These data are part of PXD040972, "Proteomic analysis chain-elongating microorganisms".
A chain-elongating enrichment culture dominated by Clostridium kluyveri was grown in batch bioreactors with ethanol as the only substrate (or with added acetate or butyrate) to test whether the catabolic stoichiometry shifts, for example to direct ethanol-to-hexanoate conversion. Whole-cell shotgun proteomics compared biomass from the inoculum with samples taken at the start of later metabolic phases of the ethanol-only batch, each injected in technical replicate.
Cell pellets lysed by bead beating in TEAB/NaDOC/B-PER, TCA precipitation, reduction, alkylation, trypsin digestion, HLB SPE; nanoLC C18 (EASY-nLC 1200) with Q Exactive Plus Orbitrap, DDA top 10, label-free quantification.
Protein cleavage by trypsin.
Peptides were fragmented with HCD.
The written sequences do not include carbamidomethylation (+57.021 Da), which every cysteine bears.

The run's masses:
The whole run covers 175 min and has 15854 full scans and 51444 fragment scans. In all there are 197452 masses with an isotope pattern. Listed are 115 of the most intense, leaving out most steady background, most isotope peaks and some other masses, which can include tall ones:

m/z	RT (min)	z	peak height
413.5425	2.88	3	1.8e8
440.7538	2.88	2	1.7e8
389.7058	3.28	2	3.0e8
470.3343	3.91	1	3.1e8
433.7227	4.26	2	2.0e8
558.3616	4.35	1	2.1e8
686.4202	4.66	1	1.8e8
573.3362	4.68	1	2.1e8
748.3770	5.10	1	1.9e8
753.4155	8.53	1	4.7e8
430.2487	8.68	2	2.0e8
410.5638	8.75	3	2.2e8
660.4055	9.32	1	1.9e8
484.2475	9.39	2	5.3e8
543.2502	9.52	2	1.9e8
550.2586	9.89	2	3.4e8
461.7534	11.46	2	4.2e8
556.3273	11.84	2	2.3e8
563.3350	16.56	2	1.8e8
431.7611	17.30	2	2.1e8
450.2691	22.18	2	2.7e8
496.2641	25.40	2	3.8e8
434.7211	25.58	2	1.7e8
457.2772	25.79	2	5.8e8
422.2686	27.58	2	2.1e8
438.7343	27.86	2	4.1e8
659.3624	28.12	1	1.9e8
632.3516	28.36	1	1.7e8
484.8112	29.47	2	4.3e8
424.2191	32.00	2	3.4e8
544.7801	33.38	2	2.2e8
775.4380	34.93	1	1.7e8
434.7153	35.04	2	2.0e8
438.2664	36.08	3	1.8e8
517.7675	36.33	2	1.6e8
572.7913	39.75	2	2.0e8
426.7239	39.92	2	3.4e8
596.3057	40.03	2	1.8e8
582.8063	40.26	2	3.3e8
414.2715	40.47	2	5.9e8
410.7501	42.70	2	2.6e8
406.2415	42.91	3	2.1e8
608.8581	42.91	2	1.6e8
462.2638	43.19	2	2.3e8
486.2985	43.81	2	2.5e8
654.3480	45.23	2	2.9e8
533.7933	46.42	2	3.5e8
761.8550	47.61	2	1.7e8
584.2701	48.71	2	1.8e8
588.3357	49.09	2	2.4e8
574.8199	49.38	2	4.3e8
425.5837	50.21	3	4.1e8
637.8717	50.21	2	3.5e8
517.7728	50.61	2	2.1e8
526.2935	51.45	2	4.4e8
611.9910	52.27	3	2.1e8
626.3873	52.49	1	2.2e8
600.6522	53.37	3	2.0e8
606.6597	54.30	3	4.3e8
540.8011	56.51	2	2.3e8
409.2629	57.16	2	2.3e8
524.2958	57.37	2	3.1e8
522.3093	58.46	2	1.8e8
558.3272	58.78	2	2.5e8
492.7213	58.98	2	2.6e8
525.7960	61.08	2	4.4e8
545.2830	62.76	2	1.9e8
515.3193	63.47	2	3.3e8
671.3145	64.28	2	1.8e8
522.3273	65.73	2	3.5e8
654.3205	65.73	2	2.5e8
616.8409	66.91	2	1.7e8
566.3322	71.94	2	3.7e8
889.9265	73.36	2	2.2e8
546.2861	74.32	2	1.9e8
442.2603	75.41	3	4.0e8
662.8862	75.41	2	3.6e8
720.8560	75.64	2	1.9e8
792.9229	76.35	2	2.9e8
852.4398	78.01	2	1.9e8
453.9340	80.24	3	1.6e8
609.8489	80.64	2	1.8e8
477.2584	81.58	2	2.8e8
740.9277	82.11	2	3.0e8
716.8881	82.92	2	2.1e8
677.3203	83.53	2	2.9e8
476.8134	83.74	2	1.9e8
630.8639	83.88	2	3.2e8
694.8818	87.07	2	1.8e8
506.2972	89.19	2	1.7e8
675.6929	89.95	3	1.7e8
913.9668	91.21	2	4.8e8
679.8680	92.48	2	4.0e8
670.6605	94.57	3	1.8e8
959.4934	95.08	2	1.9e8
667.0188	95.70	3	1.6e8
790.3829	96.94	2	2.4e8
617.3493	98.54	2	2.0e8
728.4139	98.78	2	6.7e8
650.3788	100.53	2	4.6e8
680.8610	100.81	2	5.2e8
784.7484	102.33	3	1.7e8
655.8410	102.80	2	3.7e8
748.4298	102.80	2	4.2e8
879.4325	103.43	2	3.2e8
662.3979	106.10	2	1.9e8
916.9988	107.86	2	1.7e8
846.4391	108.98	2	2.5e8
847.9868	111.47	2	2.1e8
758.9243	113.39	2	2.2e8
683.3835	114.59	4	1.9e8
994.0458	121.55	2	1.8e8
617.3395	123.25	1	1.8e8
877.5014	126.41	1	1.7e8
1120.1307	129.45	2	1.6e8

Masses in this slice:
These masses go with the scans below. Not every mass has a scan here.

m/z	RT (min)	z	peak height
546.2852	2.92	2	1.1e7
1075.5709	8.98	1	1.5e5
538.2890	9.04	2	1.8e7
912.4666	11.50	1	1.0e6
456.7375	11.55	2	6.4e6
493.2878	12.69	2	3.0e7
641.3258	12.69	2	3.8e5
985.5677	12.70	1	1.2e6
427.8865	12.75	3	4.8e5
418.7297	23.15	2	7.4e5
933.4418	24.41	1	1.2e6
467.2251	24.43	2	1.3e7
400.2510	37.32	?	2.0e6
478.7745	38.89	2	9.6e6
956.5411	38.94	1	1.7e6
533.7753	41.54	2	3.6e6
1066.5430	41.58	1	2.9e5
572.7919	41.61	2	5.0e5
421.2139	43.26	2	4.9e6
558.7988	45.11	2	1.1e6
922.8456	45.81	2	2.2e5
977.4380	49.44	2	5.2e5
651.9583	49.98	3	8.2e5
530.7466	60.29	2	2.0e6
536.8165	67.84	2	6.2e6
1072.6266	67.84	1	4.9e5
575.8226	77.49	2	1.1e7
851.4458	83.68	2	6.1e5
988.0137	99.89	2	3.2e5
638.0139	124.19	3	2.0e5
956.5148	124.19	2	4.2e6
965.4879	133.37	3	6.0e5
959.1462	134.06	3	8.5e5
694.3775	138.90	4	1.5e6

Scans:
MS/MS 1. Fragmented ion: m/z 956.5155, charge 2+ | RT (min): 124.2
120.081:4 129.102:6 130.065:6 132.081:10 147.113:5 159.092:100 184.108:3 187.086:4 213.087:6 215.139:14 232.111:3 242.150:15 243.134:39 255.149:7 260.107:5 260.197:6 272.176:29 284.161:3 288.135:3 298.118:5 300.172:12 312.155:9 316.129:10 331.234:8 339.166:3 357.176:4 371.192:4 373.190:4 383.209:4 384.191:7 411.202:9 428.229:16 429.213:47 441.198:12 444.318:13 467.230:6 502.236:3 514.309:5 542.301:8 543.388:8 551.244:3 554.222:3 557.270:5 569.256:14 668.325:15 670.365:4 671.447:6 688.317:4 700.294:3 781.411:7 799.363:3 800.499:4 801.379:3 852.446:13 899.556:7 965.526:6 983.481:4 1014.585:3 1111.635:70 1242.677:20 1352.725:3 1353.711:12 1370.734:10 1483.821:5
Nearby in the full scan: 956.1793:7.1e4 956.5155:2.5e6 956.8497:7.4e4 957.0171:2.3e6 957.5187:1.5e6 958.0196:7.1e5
Peak identities: 147.113 [y1 +K], 260.197 [y2 +L], 331.234 [y3 +A], 444.318 [y4 +L], 543.388 [y5 +V], 671.447 [y6 +Q], 899.556 [y8 +VE], 1014.585 [y9 +D], 1111.635 [y10 +P], 1242.677 [y11 +M], 1370.734 [y12 +Q], 1483.821 [y13 +I], 243.134 [b2 +IE], 429.213 [b3 +W], 542.301 [b4 +I], 129.102 [y1-H2O], 1352.725 [y12-H2O], 1353.711 [y12-NH3], 411.202 [b3-H2O], 215.139 [a2], 213.087 [PD internal], 232.111 [QM-CO internal], 242.150 [IQ internal], 260.107 [QM internal], 272.176 [WI-CO internal], 288.135 [EW-CO internal], 298.118 [EW-H2O internal], 300.172 [WI internal], 312.155 [PDV internal], 316.129 [EW internal], 339.166 [VEQ-H2O internal], 357.176 [VEQ internal], 373.190 [IQM internal], 428.229 [WIQ internal], 441.198 [PDVE internal], 557.270 [EWIQ internal], 569.256 [PDVEQ internal], 668.325 [PDVEQV internal], 159.092 [imm(W)]
ID: IEWIQMPDVEQVLALK
Reliability: 0.99

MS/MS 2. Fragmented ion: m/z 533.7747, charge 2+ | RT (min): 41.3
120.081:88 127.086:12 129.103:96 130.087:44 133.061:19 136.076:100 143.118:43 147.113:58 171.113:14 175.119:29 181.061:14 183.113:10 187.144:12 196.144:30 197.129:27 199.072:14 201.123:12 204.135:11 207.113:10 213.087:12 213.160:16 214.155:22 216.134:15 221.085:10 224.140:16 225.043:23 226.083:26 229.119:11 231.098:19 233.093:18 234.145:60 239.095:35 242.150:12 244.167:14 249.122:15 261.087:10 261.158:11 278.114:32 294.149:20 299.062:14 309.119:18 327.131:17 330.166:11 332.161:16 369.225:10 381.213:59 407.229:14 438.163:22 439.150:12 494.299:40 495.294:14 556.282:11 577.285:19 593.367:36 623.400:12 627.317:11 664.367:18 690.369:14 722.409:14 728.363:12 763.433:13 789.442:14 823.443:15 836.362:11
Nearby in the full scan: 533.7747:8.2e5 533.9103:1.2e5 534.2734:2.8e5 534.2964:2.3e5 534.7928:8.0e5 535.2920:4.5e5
Peak identities: 147.113 [y1 +K], 234.145 [y2 +S], 381.213 [y3 +F], 494.299 [y4 +L], 593.367 [y5 +V], 722.409 [y6 +E], 129.103 [y1-H2O], 130.087 [y1-NH3], 216.134 [y2-H2O], 226.083 [b2-H2O], 327.131 [b3-H2O], 330.166 [TEV internal], 120.081 [imm(F)]
ID: ENTEVLFSK
Reliability: 0.99

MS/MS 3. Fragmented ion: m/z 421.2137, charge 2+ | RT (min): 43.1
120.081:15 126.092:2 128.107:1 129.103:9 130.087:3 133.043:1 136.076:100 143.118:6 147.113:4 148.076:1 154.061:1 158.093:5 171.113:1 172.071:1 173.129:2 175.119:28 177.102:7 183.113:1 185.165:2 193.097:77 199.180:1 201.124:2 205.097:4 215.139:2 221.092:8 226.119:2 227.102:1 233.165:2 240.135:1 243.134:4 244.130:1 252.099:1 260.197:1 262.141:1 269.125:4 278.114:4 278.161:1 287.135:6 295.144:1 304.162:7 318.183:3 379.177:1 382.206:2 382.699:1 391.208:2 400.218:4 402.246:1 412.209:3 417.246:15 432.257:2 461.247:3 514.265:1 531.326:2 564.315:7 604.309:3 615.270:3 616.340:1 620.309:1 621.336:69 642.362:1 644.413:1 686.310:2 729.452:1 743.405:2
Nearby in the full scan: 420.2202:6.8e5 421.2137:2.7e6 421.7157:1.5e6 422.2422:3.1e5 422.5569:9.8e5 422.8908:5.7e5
Peak identities: 175.119 [y1 +R], 304.162 [y2 +E], 417.246 [y3 +I], 564.315 [y4 +F], 621.336 [y5 +G], 221.092 [b2 +GY], 278.114 [b3 +G], 158.093 [y1-NH3], 287.135 [y2-NH3], 400.218 [y3-NH3], 604.309 [y5-NH3], 193.097 [a2], 412.209 [precursor-H2O++], 177.102 [GF-CO internal], 205.097 [GF internal], 215.139 [IE-CO internal], 243.134 [IE internal], 318.183 [GFI internal], 120.081 [imm(F)], 136.076 [imm(Y)]
ID: GYGFIER
Reliability: 0.75

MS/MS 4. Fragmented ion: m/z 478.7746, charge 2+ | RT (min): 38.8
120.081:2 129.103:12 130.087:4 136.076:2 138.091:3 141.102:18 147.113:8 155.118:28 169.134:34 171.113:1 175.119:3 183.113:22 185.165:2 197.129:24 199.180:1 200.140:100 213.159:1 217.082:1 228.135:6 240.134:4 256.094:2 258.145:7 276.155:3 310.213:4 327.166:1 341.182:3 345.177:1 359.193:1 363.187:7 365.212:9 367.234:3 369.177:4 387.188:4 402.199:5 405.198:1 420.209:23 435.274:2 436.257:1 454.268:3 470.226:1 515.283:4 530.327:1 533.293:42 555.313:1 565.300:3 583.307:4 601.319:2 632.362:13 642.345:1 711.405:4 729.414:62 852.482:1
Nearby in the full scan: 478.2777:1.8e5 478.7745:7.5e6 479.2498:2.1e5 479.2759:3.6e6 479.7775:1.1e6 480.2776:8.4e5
Peak identities: 147.113 [y1 +K], 276.155 [y2 +E], 363.187 [y3 +S], 420.209 [y4 +G], 533.293 [y5 +I], 632.362 [y6 +V], 729.414 [y7 +P], 365.212 [y7++], 228.135 [b2 +NI], 129.103 [y1-H2O], 130.087 [y1-NH3], 258.145 [y2-H2O], 345.177 [y3-H2O], 402.199 [y4-H2O], 515.283 [y5-H2O], 711.405 [y7-H2O], 200.140 [a2], 169.134 [PV-CO internal], 171.113 [IG internal], 185.165 [VI-CO internal], 197.129 [PV internal], 213.159 [VI internal], 217.082 [SE internal], 310.213 [IPV internal], 367.234 [PVIG internal], 387.188 [IGSE internal], 454.268 [PVIGS internal], 583.307 [PVIGSE internal]
ID: NIPVIGSEK
Reliability: 0.99

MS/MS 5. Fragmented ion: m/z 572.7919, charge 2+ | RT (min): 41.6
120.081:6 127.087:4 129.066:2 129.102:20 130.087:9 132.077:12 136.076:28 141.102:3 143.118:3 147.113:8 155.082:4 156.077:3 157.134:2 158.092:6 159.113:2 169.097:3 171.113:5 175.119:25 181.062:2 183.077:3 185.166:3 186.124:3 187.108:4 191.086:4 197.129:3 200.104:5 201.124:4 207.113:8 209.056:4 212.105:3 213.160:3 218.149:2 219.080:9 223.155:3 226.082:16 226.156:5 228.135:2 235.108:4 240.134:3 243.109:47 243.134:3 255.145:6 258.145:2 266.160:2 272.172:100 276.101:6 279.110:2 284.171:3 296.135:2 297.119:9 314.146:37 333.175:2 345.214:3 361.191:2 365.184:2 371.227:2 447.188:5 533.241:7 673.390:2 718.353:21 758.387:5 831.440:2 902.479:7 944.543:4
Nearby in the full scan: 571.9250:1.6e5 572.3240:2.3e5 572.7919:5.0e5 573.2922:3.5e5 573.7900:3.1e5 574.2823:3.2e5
Peak identities: 175.119 [y1 +R], 272.172 [y2 +P], 718.353 [y6], 831.440 [y7 +I], 902.479 [y8 +A], 243.109 [b2 +NQ], 314.146 [b3 +A], 758.387 [b7], 158.092 [y1-NH3], 255.145 [y2-NH3], 533.241 [y4-NH3], 226.082 [b2-NH3], 296.135 [b3-H2O], 297.119 [b3-NH3], 141.102 [PA-CO internal], 169.097 [PA internal], 200.104 [QA internal], 207.113 [AY-CO internal], 235.108 [AY internal], 447.188 [PAYD internal], 136.076 [imm(Y)]
ID: NQAIPAYDPR
Reliability: 0.99

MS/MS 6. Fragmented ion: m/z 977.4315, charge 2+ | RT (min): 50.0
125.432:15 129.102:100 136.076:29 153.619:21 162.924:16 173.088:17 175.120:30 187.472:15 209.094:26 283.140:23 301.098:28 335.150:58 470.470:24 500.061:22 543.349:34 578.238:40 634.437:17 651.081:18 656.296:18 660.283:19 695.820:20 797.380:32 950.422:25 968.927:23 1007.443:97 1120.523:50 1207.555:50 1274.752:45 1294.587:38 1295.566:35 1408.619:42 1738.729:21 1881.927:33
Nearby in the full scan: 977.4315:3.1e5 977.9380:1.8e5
Peak identities: 175.120 [y1 +R], 335.150 [y2 +C], 578.238 [y4 +NE], 950.422 [y7 +CIV], 1007.443 [y8 +G], 1120.523 [y9 +I], 1207.555 [y10 +S], 1294.587 [y11 +S], 1408.619 [y12 +N], 797.380 [y14++ +GK], 660.283 [b6], 695.820 [y12-H2O++], 968.927 [precursor-NH3++]
ID: MNN[+0.9840]GKNSSIGCIVNECR
Reliability: 0.75
Also possible: MN[+0.9840]NGKNSSIGCIVNECR - 0.15

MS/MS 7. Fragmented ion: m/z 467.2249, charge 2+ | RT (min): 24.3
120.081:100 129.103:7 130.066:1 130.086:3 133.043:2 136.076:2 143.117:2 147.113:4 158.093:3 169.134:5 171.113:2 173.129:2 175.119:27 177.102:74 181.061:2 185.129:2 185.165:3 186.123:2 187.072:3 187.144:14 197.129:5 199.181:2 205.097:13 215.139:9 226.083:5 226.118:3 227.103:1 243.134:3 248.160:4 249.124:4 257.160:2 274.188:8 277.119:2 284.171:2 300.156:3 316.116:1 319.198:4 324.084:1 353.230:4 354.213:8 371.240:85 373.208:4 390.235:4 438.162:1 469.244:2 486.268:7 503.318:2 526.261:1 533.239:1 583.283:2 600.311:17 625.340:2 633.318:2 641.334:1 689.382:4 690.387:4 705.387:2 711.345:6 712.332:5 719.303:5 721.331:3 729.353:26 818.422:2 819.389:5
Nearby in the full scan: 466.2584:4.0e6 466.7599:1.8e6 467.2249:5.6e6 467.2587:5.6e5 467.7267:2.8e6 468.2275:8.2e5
Peak identities: 175.119 [y1 +R], 274.188 [y2 +V], 371.240 [y3 +P], 486.268 [y4 +D], 600.311 [y5 +N], 729.353 [y6 +E], 205.097 [b2 +GF], 158.093 [y1-NH3], 257.160 [y2-NH3], 353.230 [y3-H2O], 354.213 [y3-NH3], 469.244 [y4-NH3], 583.283 [y5-NH3], 711.345 [y6-H2O], 712.332 [y6-NH3], 177.102 [a2], 169.134 [PV-CO internal], 197.129 [PV internal], 249.124 [FE-CO internal], 277.119 [FE internal], 120.081 [imm(F)]
ID: GFENDPVR
Reliability: 0.99

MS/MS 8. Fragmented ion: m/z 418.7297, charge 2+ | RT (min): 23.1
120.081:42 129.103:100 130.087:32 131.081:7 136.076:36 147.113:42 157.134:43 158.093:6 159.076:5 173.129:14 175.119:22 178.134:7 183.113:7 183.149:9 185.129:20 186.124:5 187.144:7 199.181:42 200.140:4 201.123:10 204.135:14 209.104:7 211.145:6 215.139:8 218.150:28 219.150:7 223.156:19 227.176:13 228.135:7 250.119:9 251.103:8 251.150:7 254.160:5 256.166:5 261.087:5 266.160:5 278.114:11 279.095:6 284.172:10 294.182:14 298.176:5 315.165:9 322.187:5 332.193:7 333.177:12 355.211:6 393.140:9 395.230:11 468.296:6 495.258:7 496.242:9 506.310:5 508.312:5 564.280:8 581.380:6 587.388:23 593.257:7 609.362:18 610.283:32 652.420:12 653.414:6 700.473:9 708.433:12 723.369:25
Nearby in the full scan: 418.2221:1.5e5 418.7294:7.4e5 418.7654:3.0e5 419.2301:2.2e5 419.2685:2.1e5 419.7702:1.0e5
Peak identities: 147.113 [y1 +K], 218.150 [y2 +A], 333.177 [y3 +D], 496.242 [y4 +Y], 610.283 [y5 +N], 723.369 [y6 +L], 227.176 [b2 +IL], 129.103 [y1-H2O], 130.087 [y1-NH3], 200.140 [y2-H2O], 201.123 [y2-NH3], 315.165 [y3-H2O], 593.257 [y5-NH3], 199.181 [a2], 393.140 [NYD internal], 136.076 [imm(Y)]
ID: ILNYDAK
Reliability: 0.95

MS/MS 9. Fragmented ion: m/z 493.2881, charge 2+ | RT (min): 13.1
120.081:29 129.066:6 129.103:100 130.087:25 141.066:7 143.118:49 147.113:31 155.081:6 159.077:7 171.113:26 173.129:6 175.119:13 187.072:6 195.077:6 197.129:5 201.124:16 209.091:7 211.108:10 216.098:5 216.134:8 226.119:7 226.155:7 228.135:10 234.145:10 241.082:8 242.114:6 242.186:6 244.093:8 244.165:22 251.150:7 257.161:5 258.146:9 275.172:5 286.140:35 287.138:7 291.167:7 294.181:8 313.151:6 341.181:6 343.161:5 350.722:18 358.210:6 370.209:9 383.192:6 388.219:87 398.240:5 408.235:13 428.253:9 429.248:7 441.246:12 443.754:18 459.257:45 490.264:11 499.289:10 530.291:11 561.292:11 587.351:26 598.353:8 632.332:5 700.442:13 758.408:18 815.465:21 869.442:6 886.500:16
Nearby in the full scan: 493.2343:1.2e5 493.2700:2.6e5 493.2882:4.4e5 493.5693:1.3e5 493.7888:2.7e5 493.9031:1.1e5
Peak identities: 147.113 [y1 +K], 234.145 [y2 +S], 291.167 [y3 +G], 388.219 [y4 +P], 459.257 [y5 +A], 587.351 [y6 +K], 294.181 [y6++], 700.442 [y7 +L], 350.722 [y7++], 815.465 [y8 +D], 408.235 [y8++], 886.500 [y9 +A], 443.754 [y9++], 171.113 [b2 +VA], 286.140 [b3 +D], 598.353 [b6 +LKA], 129.103 [y1-H2O], 130.087 [y1-NH3], 216.134 [y2-H2O], 370.209 [y4-H2O], 441.246 [y5-H2O], 143.118 [a2], 258.146 [a3], 155.081 [PG internal], 159.077 [AD-CO internal], 187.072 [AD internal], 226.119 [APG internal], 242.114 [PGS internal], 242.186 [LK internal], 313.151 [APGS internal], 428.253 [ADLK internal]
ID: VADLKAPGSK
Reliability: 0.99

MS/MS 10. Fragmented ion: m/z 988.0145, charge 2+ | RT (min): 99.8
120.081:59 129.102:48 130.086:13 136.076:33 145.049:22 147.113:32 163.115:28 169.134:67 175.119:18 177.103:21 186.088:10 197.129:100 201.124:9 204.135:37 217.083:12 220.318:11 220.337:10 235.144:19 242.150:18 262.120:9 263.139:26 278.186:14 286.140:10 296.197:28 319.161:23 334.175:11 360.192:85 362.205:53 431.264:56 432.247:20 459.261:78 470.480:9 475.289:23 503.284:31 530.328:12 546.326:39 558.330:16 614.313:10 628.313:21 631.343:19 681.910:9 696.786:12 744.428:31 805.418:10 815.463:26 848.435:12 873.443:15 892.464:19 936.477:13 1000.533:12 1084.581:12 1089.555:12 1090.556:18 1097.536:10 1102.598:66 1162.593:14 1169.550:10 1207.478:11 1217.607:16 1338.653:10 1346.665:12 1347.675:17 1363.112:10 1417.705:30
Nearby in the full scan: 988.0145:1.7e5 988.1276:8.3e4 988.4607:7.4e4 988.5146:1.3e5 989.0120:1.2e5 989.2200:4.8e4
Peak identities: 147.113 [y1 +K], 204.135 [y2 +G], 362.205 [y4 +GT], 475.289 [y5 +L], 546.326 [y6 +A], 805.418 [y8 +CV], 892.464 [y9 +S], 1102.598 [y11 +PI], 1346.665 [y13 +ED], 1417.705 [y14 +A], 197.129 [b2 +VP], 296.197 [b3 +V], 459.261 [b4 +Y], 558.330 [b5 +V], 873.443 [b8 +AED], 129.102 [y1-H2O], 130.086 [y1-NH3], 1084.581 [y11-H2O], 278.186 [b3-H2O], 169.134 [a2], 431.264 [a4], 201.124 [IS internal], 235.144 [VY-CO internal], 242.150 [ALG internal], 263.139 [VY internal], 334.175 [YVA internal], 360.192 [PVY internal], 628.313 [PISCVA internal], 136.076 [imm(Y)], 1347.675 [y13 13C]
ID: VPVYVAEDPISCVALGTGK
Reliability: 0.99

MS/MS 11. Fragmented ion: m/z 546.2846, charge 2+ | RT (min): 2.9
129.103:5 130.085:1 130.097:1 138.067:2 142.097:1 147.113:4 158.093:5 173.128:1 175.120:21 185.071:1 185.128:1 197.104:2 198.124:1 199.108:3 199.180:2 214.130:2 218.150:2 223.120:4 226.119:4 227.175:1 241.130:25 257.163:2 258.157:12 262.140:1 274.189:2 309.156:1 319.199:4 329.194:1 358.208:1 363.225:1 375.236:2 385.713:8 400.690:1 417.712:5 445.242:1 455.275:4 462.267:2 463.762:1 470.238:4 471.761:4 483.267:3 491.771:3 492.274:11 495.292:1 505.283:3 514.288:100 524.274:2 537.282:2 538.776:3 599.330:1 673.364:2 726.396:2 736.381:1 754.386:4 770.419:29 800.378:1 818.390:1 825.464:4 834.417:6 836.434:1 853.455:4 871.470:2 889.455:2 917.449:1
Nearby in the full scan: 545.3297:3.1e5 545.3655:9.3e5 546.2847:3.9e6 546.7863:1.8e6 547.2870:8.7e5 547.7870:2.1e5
Peak identities: 175.120 [y1 +R], 274.189 [y2 +V], 375.236 [y3 +T], 462.267 [y4 +S], 834.417 [y7 +PQM[+15.9949]], 417.712 [y7++], 258.157 [b2 +TR], 483.267 [b4 +PQ], 818.390 [b7 +M[+15.9949]ST], 917.449 [b8 +V], 158.093 [y1-NH3], 257.163 [y2-NH3], 358.208 [y3-NH3], 445.242 [y4-NH3], 673.364 [y6-CH4SO], 770.419 [y7-CH4SO], 385.713 [y7-CH4SO++], 241.130 [b2-NH3], 754.386 [b7-CH4SO], 800.378 [b7-H2O], 400.690 [b7-H2O++], 853.455 [b8-CH4SO], 455.275 [a4], 889.455 [a8], 514.288 [precursor-CH4SO++], 537.282 [precursor-H2O++]
ID: TRPQM[+15.9949]STVR
Reliability: 0.99

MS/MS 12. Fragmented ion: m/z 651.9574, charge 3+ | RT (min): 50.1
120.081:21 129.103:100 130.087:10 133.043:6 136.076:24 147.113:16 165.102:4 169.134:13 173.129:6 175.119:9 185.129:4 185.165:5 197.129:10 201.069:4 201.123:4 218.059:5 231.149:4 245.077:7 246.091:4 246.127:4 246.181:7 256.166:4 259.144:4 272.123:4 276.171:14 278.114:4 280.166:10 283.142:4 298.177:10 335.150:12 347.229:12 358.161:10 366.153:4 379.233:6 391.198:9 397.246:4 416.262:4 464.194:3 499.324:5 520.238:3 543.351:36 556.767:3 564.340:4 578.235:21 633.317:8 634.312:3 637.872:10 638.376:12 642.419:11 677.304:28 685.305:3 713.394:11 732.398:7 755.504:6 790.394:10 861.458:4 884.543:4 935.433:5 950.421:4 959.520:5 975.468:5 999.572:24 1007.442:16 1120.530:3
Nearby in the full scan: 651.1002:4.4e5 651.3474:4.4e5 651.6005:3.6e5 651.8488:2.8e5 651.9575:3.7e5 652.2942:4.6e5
Peak identities: 175.119 [y1 +R], 335.150 [y2 +C], 464.194 [y3 +E], 578.235 [y4 +N], 677.304 [y5 +V], 790.394 [y6 +I], 950.421 [y7 +C], 1007.442 [y8 +G], 1120.530 [y9 +I], 246.091 [b2 +MN], 133.043 [imm(C(cam))]
ID: MNN[+0.9840]GKNSSIGCIVNECR
Reliability: 0.70
Also possible: MNNGKN[+0.9840]SSIGCIVNECR - 0.15

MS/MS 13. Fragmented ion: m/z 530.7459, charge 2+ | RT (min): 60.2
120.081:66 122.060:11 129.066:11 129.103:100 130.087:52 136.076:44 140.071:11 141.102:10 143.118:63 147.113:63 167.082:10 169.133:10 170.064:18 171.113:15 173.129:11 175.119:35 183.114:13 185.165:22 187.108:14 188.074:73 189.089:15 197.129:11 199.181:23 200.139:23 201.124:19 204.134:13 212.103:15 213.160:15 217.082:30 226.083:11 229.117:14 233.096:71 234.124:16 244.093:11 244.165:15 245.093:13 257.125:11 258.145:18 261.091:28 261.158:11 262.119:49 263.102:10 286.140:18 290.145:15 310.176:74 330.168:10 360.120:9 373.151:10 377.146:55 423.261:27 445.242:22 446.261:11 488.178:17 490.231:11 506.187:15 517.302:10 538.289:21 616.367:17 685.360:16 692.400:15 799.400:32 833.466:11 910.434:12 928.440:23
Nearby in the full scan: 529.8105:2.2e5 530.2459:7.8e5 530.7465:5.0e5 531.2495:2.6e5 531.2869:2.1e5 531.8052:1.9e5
Peak identities: 147.113 [y1 +K], 310.176 [y2 +Y], 423.261 [y3 +I], 538.289 [y4 +D], 685.360 [y5 +F], 799.400 [y6 +N], 928.440 [y7 +E], 261.091 [b2 +ME], 129.103 [y1-H2O], 130.087 [y1-NH3], 910.434 [y7-H2O], 233.096 [a2], 377.146 [NFD internal], 490.231 [NFDI internal], 506.187 [ENFD internal], 120.081 [imm(F)], 136.076 [imm(Y)]
ID: MENFDIYK picked at isotope +1
Reliability: 0.99

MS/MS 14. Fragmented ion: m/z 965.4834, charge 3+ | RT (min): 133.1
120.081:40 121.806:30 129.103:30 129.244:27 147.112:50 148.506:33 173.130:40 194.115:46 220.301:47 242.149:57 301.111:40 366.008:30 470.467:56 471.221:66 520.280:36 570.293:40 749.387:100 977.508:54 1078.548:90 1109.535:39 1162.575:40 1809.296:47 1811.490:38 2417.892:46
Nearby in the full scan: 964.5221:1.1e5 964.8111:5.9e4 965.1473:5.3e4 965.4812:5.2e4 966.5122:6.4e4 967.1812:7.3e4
Peak identities: 147.112 [y1 +K], 520.280 [y4 +ELM], 749.387 [y7 +GTA], 977.508 [y9 +VE], 1078.548 [y10 +T], 242.149 [b3 +AAV], 570.293 [b7], 129.103 [y1-H2O]
ID: AAVEAGAPDGLIQCM[+15.9949]SILTVEGTAELMK picked at isotope +3
Reliability: 0.90

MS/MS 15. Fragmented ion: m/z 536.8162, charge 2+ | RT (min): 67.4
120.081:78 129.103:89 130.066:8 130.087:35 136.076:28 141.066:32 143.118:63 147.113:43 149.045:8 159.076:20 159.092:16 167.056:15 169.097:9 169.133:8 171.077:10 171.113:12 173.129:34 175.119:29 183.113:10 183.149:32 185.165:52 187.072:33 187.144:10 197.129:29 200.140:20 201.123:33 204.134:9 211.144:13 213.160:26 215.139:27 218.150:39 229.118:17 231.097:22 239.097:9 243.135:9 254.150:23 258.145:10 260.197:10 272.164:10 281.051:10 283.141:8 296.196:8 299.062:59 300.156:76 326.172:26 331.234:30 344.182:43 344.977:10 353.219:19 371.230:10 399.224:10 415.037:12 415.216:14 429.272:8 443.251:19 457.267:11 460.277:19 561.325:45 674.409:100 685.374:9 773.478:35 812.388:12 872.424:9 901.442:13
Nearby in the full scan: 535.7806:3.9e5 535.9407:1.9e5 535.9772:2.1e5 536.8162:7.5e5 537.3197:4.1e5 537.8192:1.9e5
Peak identities: 147.113 [y1 +K], 218.150 [y2 +A], 331.234 [y3 +I], 460.277 [y4 +E], 561.325 [y5 +T], 674.409 [y6 +I], 773.478 [y7 +V], 187.072 [b2 +AD], 300.156 [b3 +L], 399.224 [b4 +V], 129.103 [y1-H2O], 130.087 [y1-NH3], 200.140 [y2-H2O], 201.123 [y2-NH3], 443.251 [y4-NH3], 159.076 [a2], 272.164 [a3], 371.230 [a4], 326.172 [ITE-H2O internal], 344.182 [ITE internal], 415.216 [TEIA internal], 457.267 [ITEI internal]
ID: ADLVITEIAK
Reliability: 0.99

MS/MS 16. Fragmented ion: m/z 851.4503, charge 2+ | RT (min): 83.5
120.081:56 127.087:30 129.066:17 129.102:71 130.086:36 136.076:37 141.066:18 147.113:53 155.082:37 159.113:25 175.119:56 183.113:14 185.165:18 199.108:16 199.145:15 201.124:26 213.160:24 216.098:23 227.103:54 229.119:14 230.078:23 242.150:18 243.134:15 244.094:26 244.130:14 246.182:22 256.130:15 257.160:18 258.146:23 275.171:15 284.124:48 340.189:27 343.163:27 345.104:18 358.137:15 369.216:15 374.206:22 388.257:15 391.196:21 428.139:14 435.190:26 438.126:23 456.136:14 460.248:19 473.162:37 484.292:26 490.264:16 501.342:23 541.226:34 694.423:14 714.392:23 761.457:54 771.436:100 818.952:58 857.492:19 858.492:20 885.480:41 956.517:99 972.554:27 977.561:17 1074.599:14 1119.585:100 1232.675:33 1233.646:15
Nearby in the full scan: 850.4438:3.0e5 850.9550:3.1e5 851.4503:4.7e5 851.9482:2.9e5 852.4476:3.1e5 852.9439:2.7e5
Peak identities: 175.119 [y1 +R], 391.196 [y3 +TD], 490.264 [y4 +V], 771.436 [y7 +PAL], 885.480 [y8 +N], 956.517 [y9 +A], 1119.585 [y10 +Y], 1232.675 [y11 +L], 244.130 [b3 +SVG], 159.113 [a2], 284.124 [GPE internal], 340.189 [PEL internal], 136.076 [imm(Y)]
ID: SVGPELYANPALVTDR
Reliability: 0.90

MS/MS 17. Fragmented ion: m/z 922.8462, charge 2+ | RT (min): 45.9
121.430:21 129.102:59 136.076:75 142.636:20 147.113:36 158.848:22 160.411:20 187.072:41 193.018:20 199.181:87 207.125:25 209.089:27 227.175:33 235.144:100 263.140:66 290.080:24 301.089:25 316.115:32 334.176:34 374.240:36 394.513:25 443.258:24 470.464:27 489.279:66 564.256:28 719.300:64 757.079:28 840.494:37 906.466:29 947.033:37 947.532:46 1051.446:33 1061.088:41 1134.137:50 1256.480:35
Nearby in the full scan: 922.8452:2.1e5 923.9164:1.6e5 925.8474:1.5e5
Peak identities: none made
ID: no reliable match

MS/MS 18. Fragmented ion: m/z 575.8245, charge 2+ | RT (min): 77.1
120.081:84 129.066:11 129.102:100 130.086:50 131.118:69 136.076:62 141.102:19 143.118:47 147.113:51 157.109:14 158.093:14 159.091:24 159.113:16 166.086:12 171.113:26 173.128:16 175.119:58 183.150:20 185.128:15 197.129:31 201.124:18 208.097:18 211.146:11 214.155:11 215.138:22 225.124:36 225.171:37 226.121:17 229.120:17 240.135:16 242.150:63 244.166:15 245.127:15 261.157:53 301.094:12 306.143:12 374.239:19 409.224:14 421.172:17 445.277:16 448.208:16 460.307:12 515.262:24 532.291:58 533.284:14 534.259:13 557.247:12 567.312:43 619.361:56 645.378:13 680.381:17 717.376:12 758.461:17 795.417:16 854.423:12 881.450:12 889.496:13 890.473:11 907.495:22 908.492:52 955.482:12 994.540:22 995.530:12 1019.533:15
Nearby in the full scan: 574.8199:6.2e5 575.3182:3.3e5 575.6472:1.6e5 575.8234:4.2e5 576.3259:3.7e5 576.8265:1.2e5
Peak identities: 175.119 [y1 +R], 619.361 [y5], 881.450 [y7 +FD], 994.540 [y8 +I], 532.291 [b4], 645.378 [b5 +I], 758.461 [b6 +I], 889.496 [b7 +M], 157.109 [y1-H2O], 158.093 [y1-NH3], 245.127 [y2-NH3], 515.262 [b4-NH3], 567.312 [precursor-NH3++], 120.081 [imm(F)]
ID: RIFDIIMSR
Reliability: 0.99

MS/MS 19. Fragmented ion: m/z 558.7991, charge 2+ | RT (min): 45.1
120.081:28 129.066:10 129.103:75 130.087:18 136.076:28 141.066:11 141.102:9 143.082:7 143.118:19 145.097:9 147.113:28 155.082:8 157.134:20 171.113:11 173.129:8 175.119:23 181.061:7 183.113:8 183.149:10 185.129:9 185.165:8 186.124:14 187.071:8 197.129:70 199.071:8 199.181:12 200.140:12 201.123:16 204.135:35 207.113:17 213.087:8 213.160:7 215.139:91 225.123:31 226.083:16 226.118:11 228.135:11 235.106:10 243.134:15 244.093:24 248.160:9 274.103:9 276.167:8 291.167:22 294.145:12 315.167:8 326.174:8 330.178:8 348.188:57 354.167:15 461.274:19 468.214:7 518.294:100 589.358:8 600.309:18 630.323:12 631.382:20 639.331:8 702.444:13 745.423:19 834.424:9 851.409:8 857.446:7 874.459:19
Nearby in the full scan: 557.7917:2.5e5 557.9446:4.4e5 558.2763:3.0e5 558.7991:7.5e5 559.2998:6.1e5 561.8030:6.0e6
Peak identities: 147.113 [y1 +K], 204.135 [y2 +G], 291.167 [y3 +S], 348.188 [y4 +G], 461.274 [y5 +L], 518.294 [y6 +G], 631.382 [y7 +I], 745.423 [y8 +N], 874.459 [y9 +E], 243.134 [b2 +EL], 129.103 [y1-H2O], 130.087 [y1-NH3], 186.124 [y2-H2O], 330.178 [y4-H2O], 225.123 [b2-H2O], 354.167 [b3-H2O], 468.214 [b4-H2O], 215.139 [a2], 143.118 [IG-CO internal], 171.113 [IG internal], 200.140 [NI-CO internal], 226.083 [EN-H2O internal], 228.135 [NI internal], 244.093 [EN internal], 315.167 [GLGS internal]
ID: ELENIGLGSGK
Reliability: 0.99

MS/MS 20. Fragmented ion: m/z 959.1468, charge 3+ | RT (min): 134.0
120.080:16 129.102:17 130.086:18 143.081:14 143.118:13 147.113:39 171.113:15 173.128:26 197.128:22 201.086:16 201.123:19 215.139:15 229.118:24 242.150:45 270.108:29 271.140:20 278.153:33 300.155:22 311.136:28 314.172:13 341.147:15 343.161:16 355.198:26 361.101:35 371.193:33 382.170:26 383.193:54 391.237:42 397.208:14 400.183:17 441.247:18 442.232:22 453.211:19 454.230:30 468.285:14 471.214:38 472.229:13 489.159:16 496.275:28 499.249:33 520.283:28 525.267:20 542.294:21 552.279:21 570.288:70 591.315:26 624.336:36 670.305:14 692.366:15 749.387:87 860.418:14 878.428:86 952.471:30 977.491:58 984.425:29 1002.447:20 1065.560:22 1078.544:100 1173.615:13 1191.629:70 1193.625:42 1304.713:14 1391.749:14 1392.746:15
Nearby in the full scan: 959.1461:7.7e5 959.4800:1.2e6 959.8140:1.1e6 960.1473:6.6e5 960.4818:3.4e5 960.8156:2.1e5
Peak identities: 147.113 [y1 +K], 278.153 [y2 +M], 391.237 [y3 +L], 520.283 [y4 +E], 591.315 [y5 +A], 692.366 [y6 +T], 749.387 [y7 +G], 878.428 [y8 +E], 977.491 [y9 +V], 1078.544 [y10 +T], 1191.629 [y11 +L], 1304.713 [y12 +I], 1391.749 [y13 +S], 143.081 [b2 +AA], 242.150 [b3 +V], 371.193 [b4 +E], 442.232 [b5 +A], 499.249 [b6 +G], 570.288 [b7 +A], 952.471 [b11], 1065.560 [b12 +I], 1193.625 [b13 +Q], 129.102 [y1-H2O], 130.086 [y1-NH3], 860.418 [y8-H2O], 1173.615 [y11-H2O], 552.279 [b7-H2O], 542.294 [a7], 143.118 [AV-CO internal], 171.113 [AV internal], 173.128 [SI-CO internal], 197.128 [LT-H2O internal], 201.086 [EA internal], 201.123 [SI internal], 215.139 [LT internal], 229.118 [VE internal], 270.108 [PDG internal], 300.155 [AVE internal], 314.172 [AEL internal], 341.147 [GAPD internal], 383.193 [PDGL internal], 496.275 [PDGLI internal], 624.336 [PDGLIQ internal], 1392.746 [y13 13C]
ID: AAVEAGAPDGLIQCMSILTVEGTAELMK
Reliability: 0.99

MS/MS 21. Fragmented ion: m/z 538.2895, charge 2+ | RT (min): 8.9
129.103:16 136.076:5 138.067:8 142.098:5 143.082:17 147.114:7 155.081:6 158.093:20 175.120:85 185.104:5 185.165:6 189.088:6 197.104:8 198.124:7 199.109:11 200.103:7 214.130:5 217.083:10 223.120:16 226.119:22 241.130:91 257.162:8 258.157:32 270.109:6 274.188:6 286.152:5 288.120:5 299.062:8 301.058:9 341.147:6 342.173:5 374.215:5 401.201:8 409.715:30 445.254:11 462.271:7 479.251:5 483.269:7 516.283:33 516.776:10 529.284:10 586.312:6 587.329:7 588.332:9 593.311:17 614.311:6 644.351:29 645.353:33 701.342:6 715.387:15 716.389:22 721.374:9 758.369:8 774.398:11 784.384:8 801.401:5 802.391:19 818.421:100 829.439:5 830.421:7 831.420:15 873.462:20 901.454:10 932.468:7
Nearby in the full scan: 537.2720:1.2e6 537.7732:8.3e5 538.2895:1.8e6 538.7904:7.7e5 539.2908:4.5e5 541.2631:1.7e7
Against scan 11, the neutral mass is about 15.99 Da lighter. Recurring here: that scan's b2, b4, y1, y2 and y4. Shifted by that mass, divided by the ion's charge: scan 11's b7 to 802.391, b8 to 901.454, y7 to 818.421, y7++ to 409.715.
Peak identities: 175.120 [y1 +R], 274.188 [y2 +V], 462.271 [y4 +ST], 593.311 [y5 +M], 721.374 [y6 +Q], 818.421 [y7 +P], 409.715 [y7++], 258.157 [b2 +TR], 483.269 [b4 +PQ], 614.311 [b5 +M], 701.342 [b6 +S], 802.391 [b7 +T], 901.454 [b8 +V], 158.093 [y1-NH3], 257.162 [y2-NH3], 801.401 [y7-NH3], 401.201 [y7-NH3++], 479.251 [y8-NH3++], 241.130 [b2-NH3], 342.173 [b6-H2O++], 784.384 [b7-H2O], 586.312 [a5], 774.398 [a7], 873.462 [a8], 529.284 [precursor-H2O++], 189.088 [ST internal], 198.124 [PQ-CO internal], 226.119 [PQ internal]
ID: TRPQMSTVR
Reliability: 0.99

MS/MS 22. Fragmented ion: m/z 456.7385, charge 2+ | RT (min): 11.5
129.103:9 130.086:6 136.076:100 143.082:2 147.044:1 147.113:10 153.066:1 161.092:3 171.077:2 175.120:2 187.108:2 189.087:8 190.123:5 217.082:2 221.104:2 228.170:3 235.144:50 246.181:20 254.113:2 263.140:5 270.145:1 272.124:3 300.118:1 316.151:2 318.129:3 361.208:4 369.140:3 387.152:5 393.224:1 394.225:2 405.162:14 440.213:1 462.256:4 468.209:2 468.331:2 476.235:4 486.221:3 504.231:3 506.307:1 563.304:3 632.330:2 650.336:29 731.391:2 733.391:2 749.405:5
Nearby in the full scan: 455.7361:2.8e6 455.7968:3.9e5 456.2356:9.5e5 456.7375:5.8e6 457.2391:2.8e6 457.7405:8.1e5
Peak identities: 147.113 [y1 +K], 246.181 [y2 +V], 361.208 [y3 +D], 462.256 [y4 +T], 563.304 [y5 +T], 650.336 [y6 +S], 749.405 [y7 +V], 263.140 [b2 +YV], 129.103 [y1-H2O], 130.086 [y1-NH3], 228.170 [y2-H2O], 632.330 [y6-H2O], 731.391 [y7-H2O], 235.144 [a2], 161.092 [ST-CO internal], 171.077 [ST-H2O internal], 187.108 [VS internal], 189.087 [ST internal], 217.082 [TD internal], 300.118 [TTD-H2O internal], 316.151 [TDV internal], 318.129 [TTD internal], 405.162 [STTD internal], 136.076 [imm(Y)]
ID: YVSTTDVK
Reliability: 0.99

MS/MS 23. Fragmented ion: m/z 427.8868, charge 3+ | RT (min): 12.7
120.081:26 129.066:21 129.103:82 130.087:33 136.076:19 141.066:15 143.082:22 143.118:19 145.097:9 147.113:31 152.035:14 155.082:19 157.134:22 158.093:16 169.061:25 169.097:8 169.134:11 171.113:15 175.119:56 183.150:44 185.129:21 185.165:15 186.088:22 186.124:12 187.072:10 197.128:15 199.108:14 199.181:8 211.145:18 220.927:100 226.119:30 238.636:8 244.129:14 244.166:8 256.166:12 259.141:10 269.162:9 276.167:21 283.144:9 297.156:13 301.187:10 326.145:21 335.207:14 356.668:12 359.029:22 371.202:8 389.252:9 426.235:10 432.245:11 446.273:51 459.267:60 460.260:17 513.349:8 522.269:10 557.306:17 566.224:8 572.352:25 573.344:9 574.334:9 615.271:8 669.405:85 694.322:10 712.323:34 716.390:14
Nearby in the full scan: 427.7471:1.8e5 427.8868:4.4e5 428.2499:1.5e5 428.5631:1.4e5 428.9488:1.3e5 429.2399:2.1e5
Peak identities: 147.113 [y1 +K], 371.202 [y3 +SH], 615.271 [y5 +ED], 712.323 [y6 +P], 356.668 [y6++], 143.082 [b2 +AA], 256.166 [b3 +I], 129.103 [y1-H2O], 130.087 [y1-NH3], 694.322 [y6-H2O]
ID: AAIAATAPEDSHK
Reliability: 0.90

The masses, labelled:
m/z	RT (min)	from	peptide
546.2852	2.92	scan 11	TRPQM[+15.9949]STVR
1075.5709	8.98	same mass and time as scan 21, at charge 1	TRPQMSTVR
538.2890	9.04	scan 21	TRPQMSTVR
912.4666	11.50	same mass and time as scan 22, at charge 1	YVSTTDVK
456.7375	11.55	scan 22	YVSTTDVK
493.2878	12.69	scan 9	VADLKAPGSK
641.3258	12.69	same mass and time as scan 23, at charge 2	AAIAATAPEDSHK
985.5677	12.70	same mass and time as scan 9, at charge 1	VADLKAPGSK
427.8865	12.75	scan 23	AAIAATAPEDSHK
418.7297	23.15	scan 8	ILNYDAK
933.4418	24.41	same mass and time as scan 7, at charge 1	GFENDPVR
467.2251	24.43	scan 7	GFENDPVR
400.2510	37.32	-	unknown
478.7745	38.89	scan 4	NIPVIGSEK
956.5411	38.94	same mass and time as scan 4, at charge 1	NIPVIGSEK
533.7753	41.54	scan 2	ENTEVLFSK
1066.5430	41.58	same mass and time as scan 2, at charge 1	ENTEVLFSK
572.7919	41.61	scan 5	NQAIPAYDPR
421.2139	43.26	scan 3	GYGFIER (uncertain)
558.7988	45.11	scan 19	ELENIGLGSGK
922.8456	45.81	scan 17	unknown
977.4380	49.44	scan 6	MNN[+0.9840]GKNSSIGCIVNECR (uncertain)
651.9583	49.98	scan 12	MNN[+0.9840]GKNSSIGCIVNECR (uncertain)
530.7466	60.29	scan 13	MENFDIYK picked at isotope +1
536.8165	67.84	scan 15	ADLVITEIAK
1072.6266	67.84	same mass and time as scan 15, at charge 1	ADLVITEIAK
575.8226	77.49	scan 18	RIFDIIMSR
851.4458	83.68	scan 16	SVGPELYANPALVTDR
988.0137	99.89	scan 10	VPVYVAEDPISCVALGTGK
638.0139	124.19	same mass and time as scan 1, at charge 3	IEWIQMPDVEQVLALK
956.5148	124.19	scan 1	IEWIQMPDVEQVLALK
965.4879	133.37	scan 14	AAVEAGAPDGLIQCM[+15.9949]SILTVEGTAELMK picked at isotope +3
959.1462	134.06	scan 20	AAVEAGAPDGLIQCMSILTVEGTAELMK
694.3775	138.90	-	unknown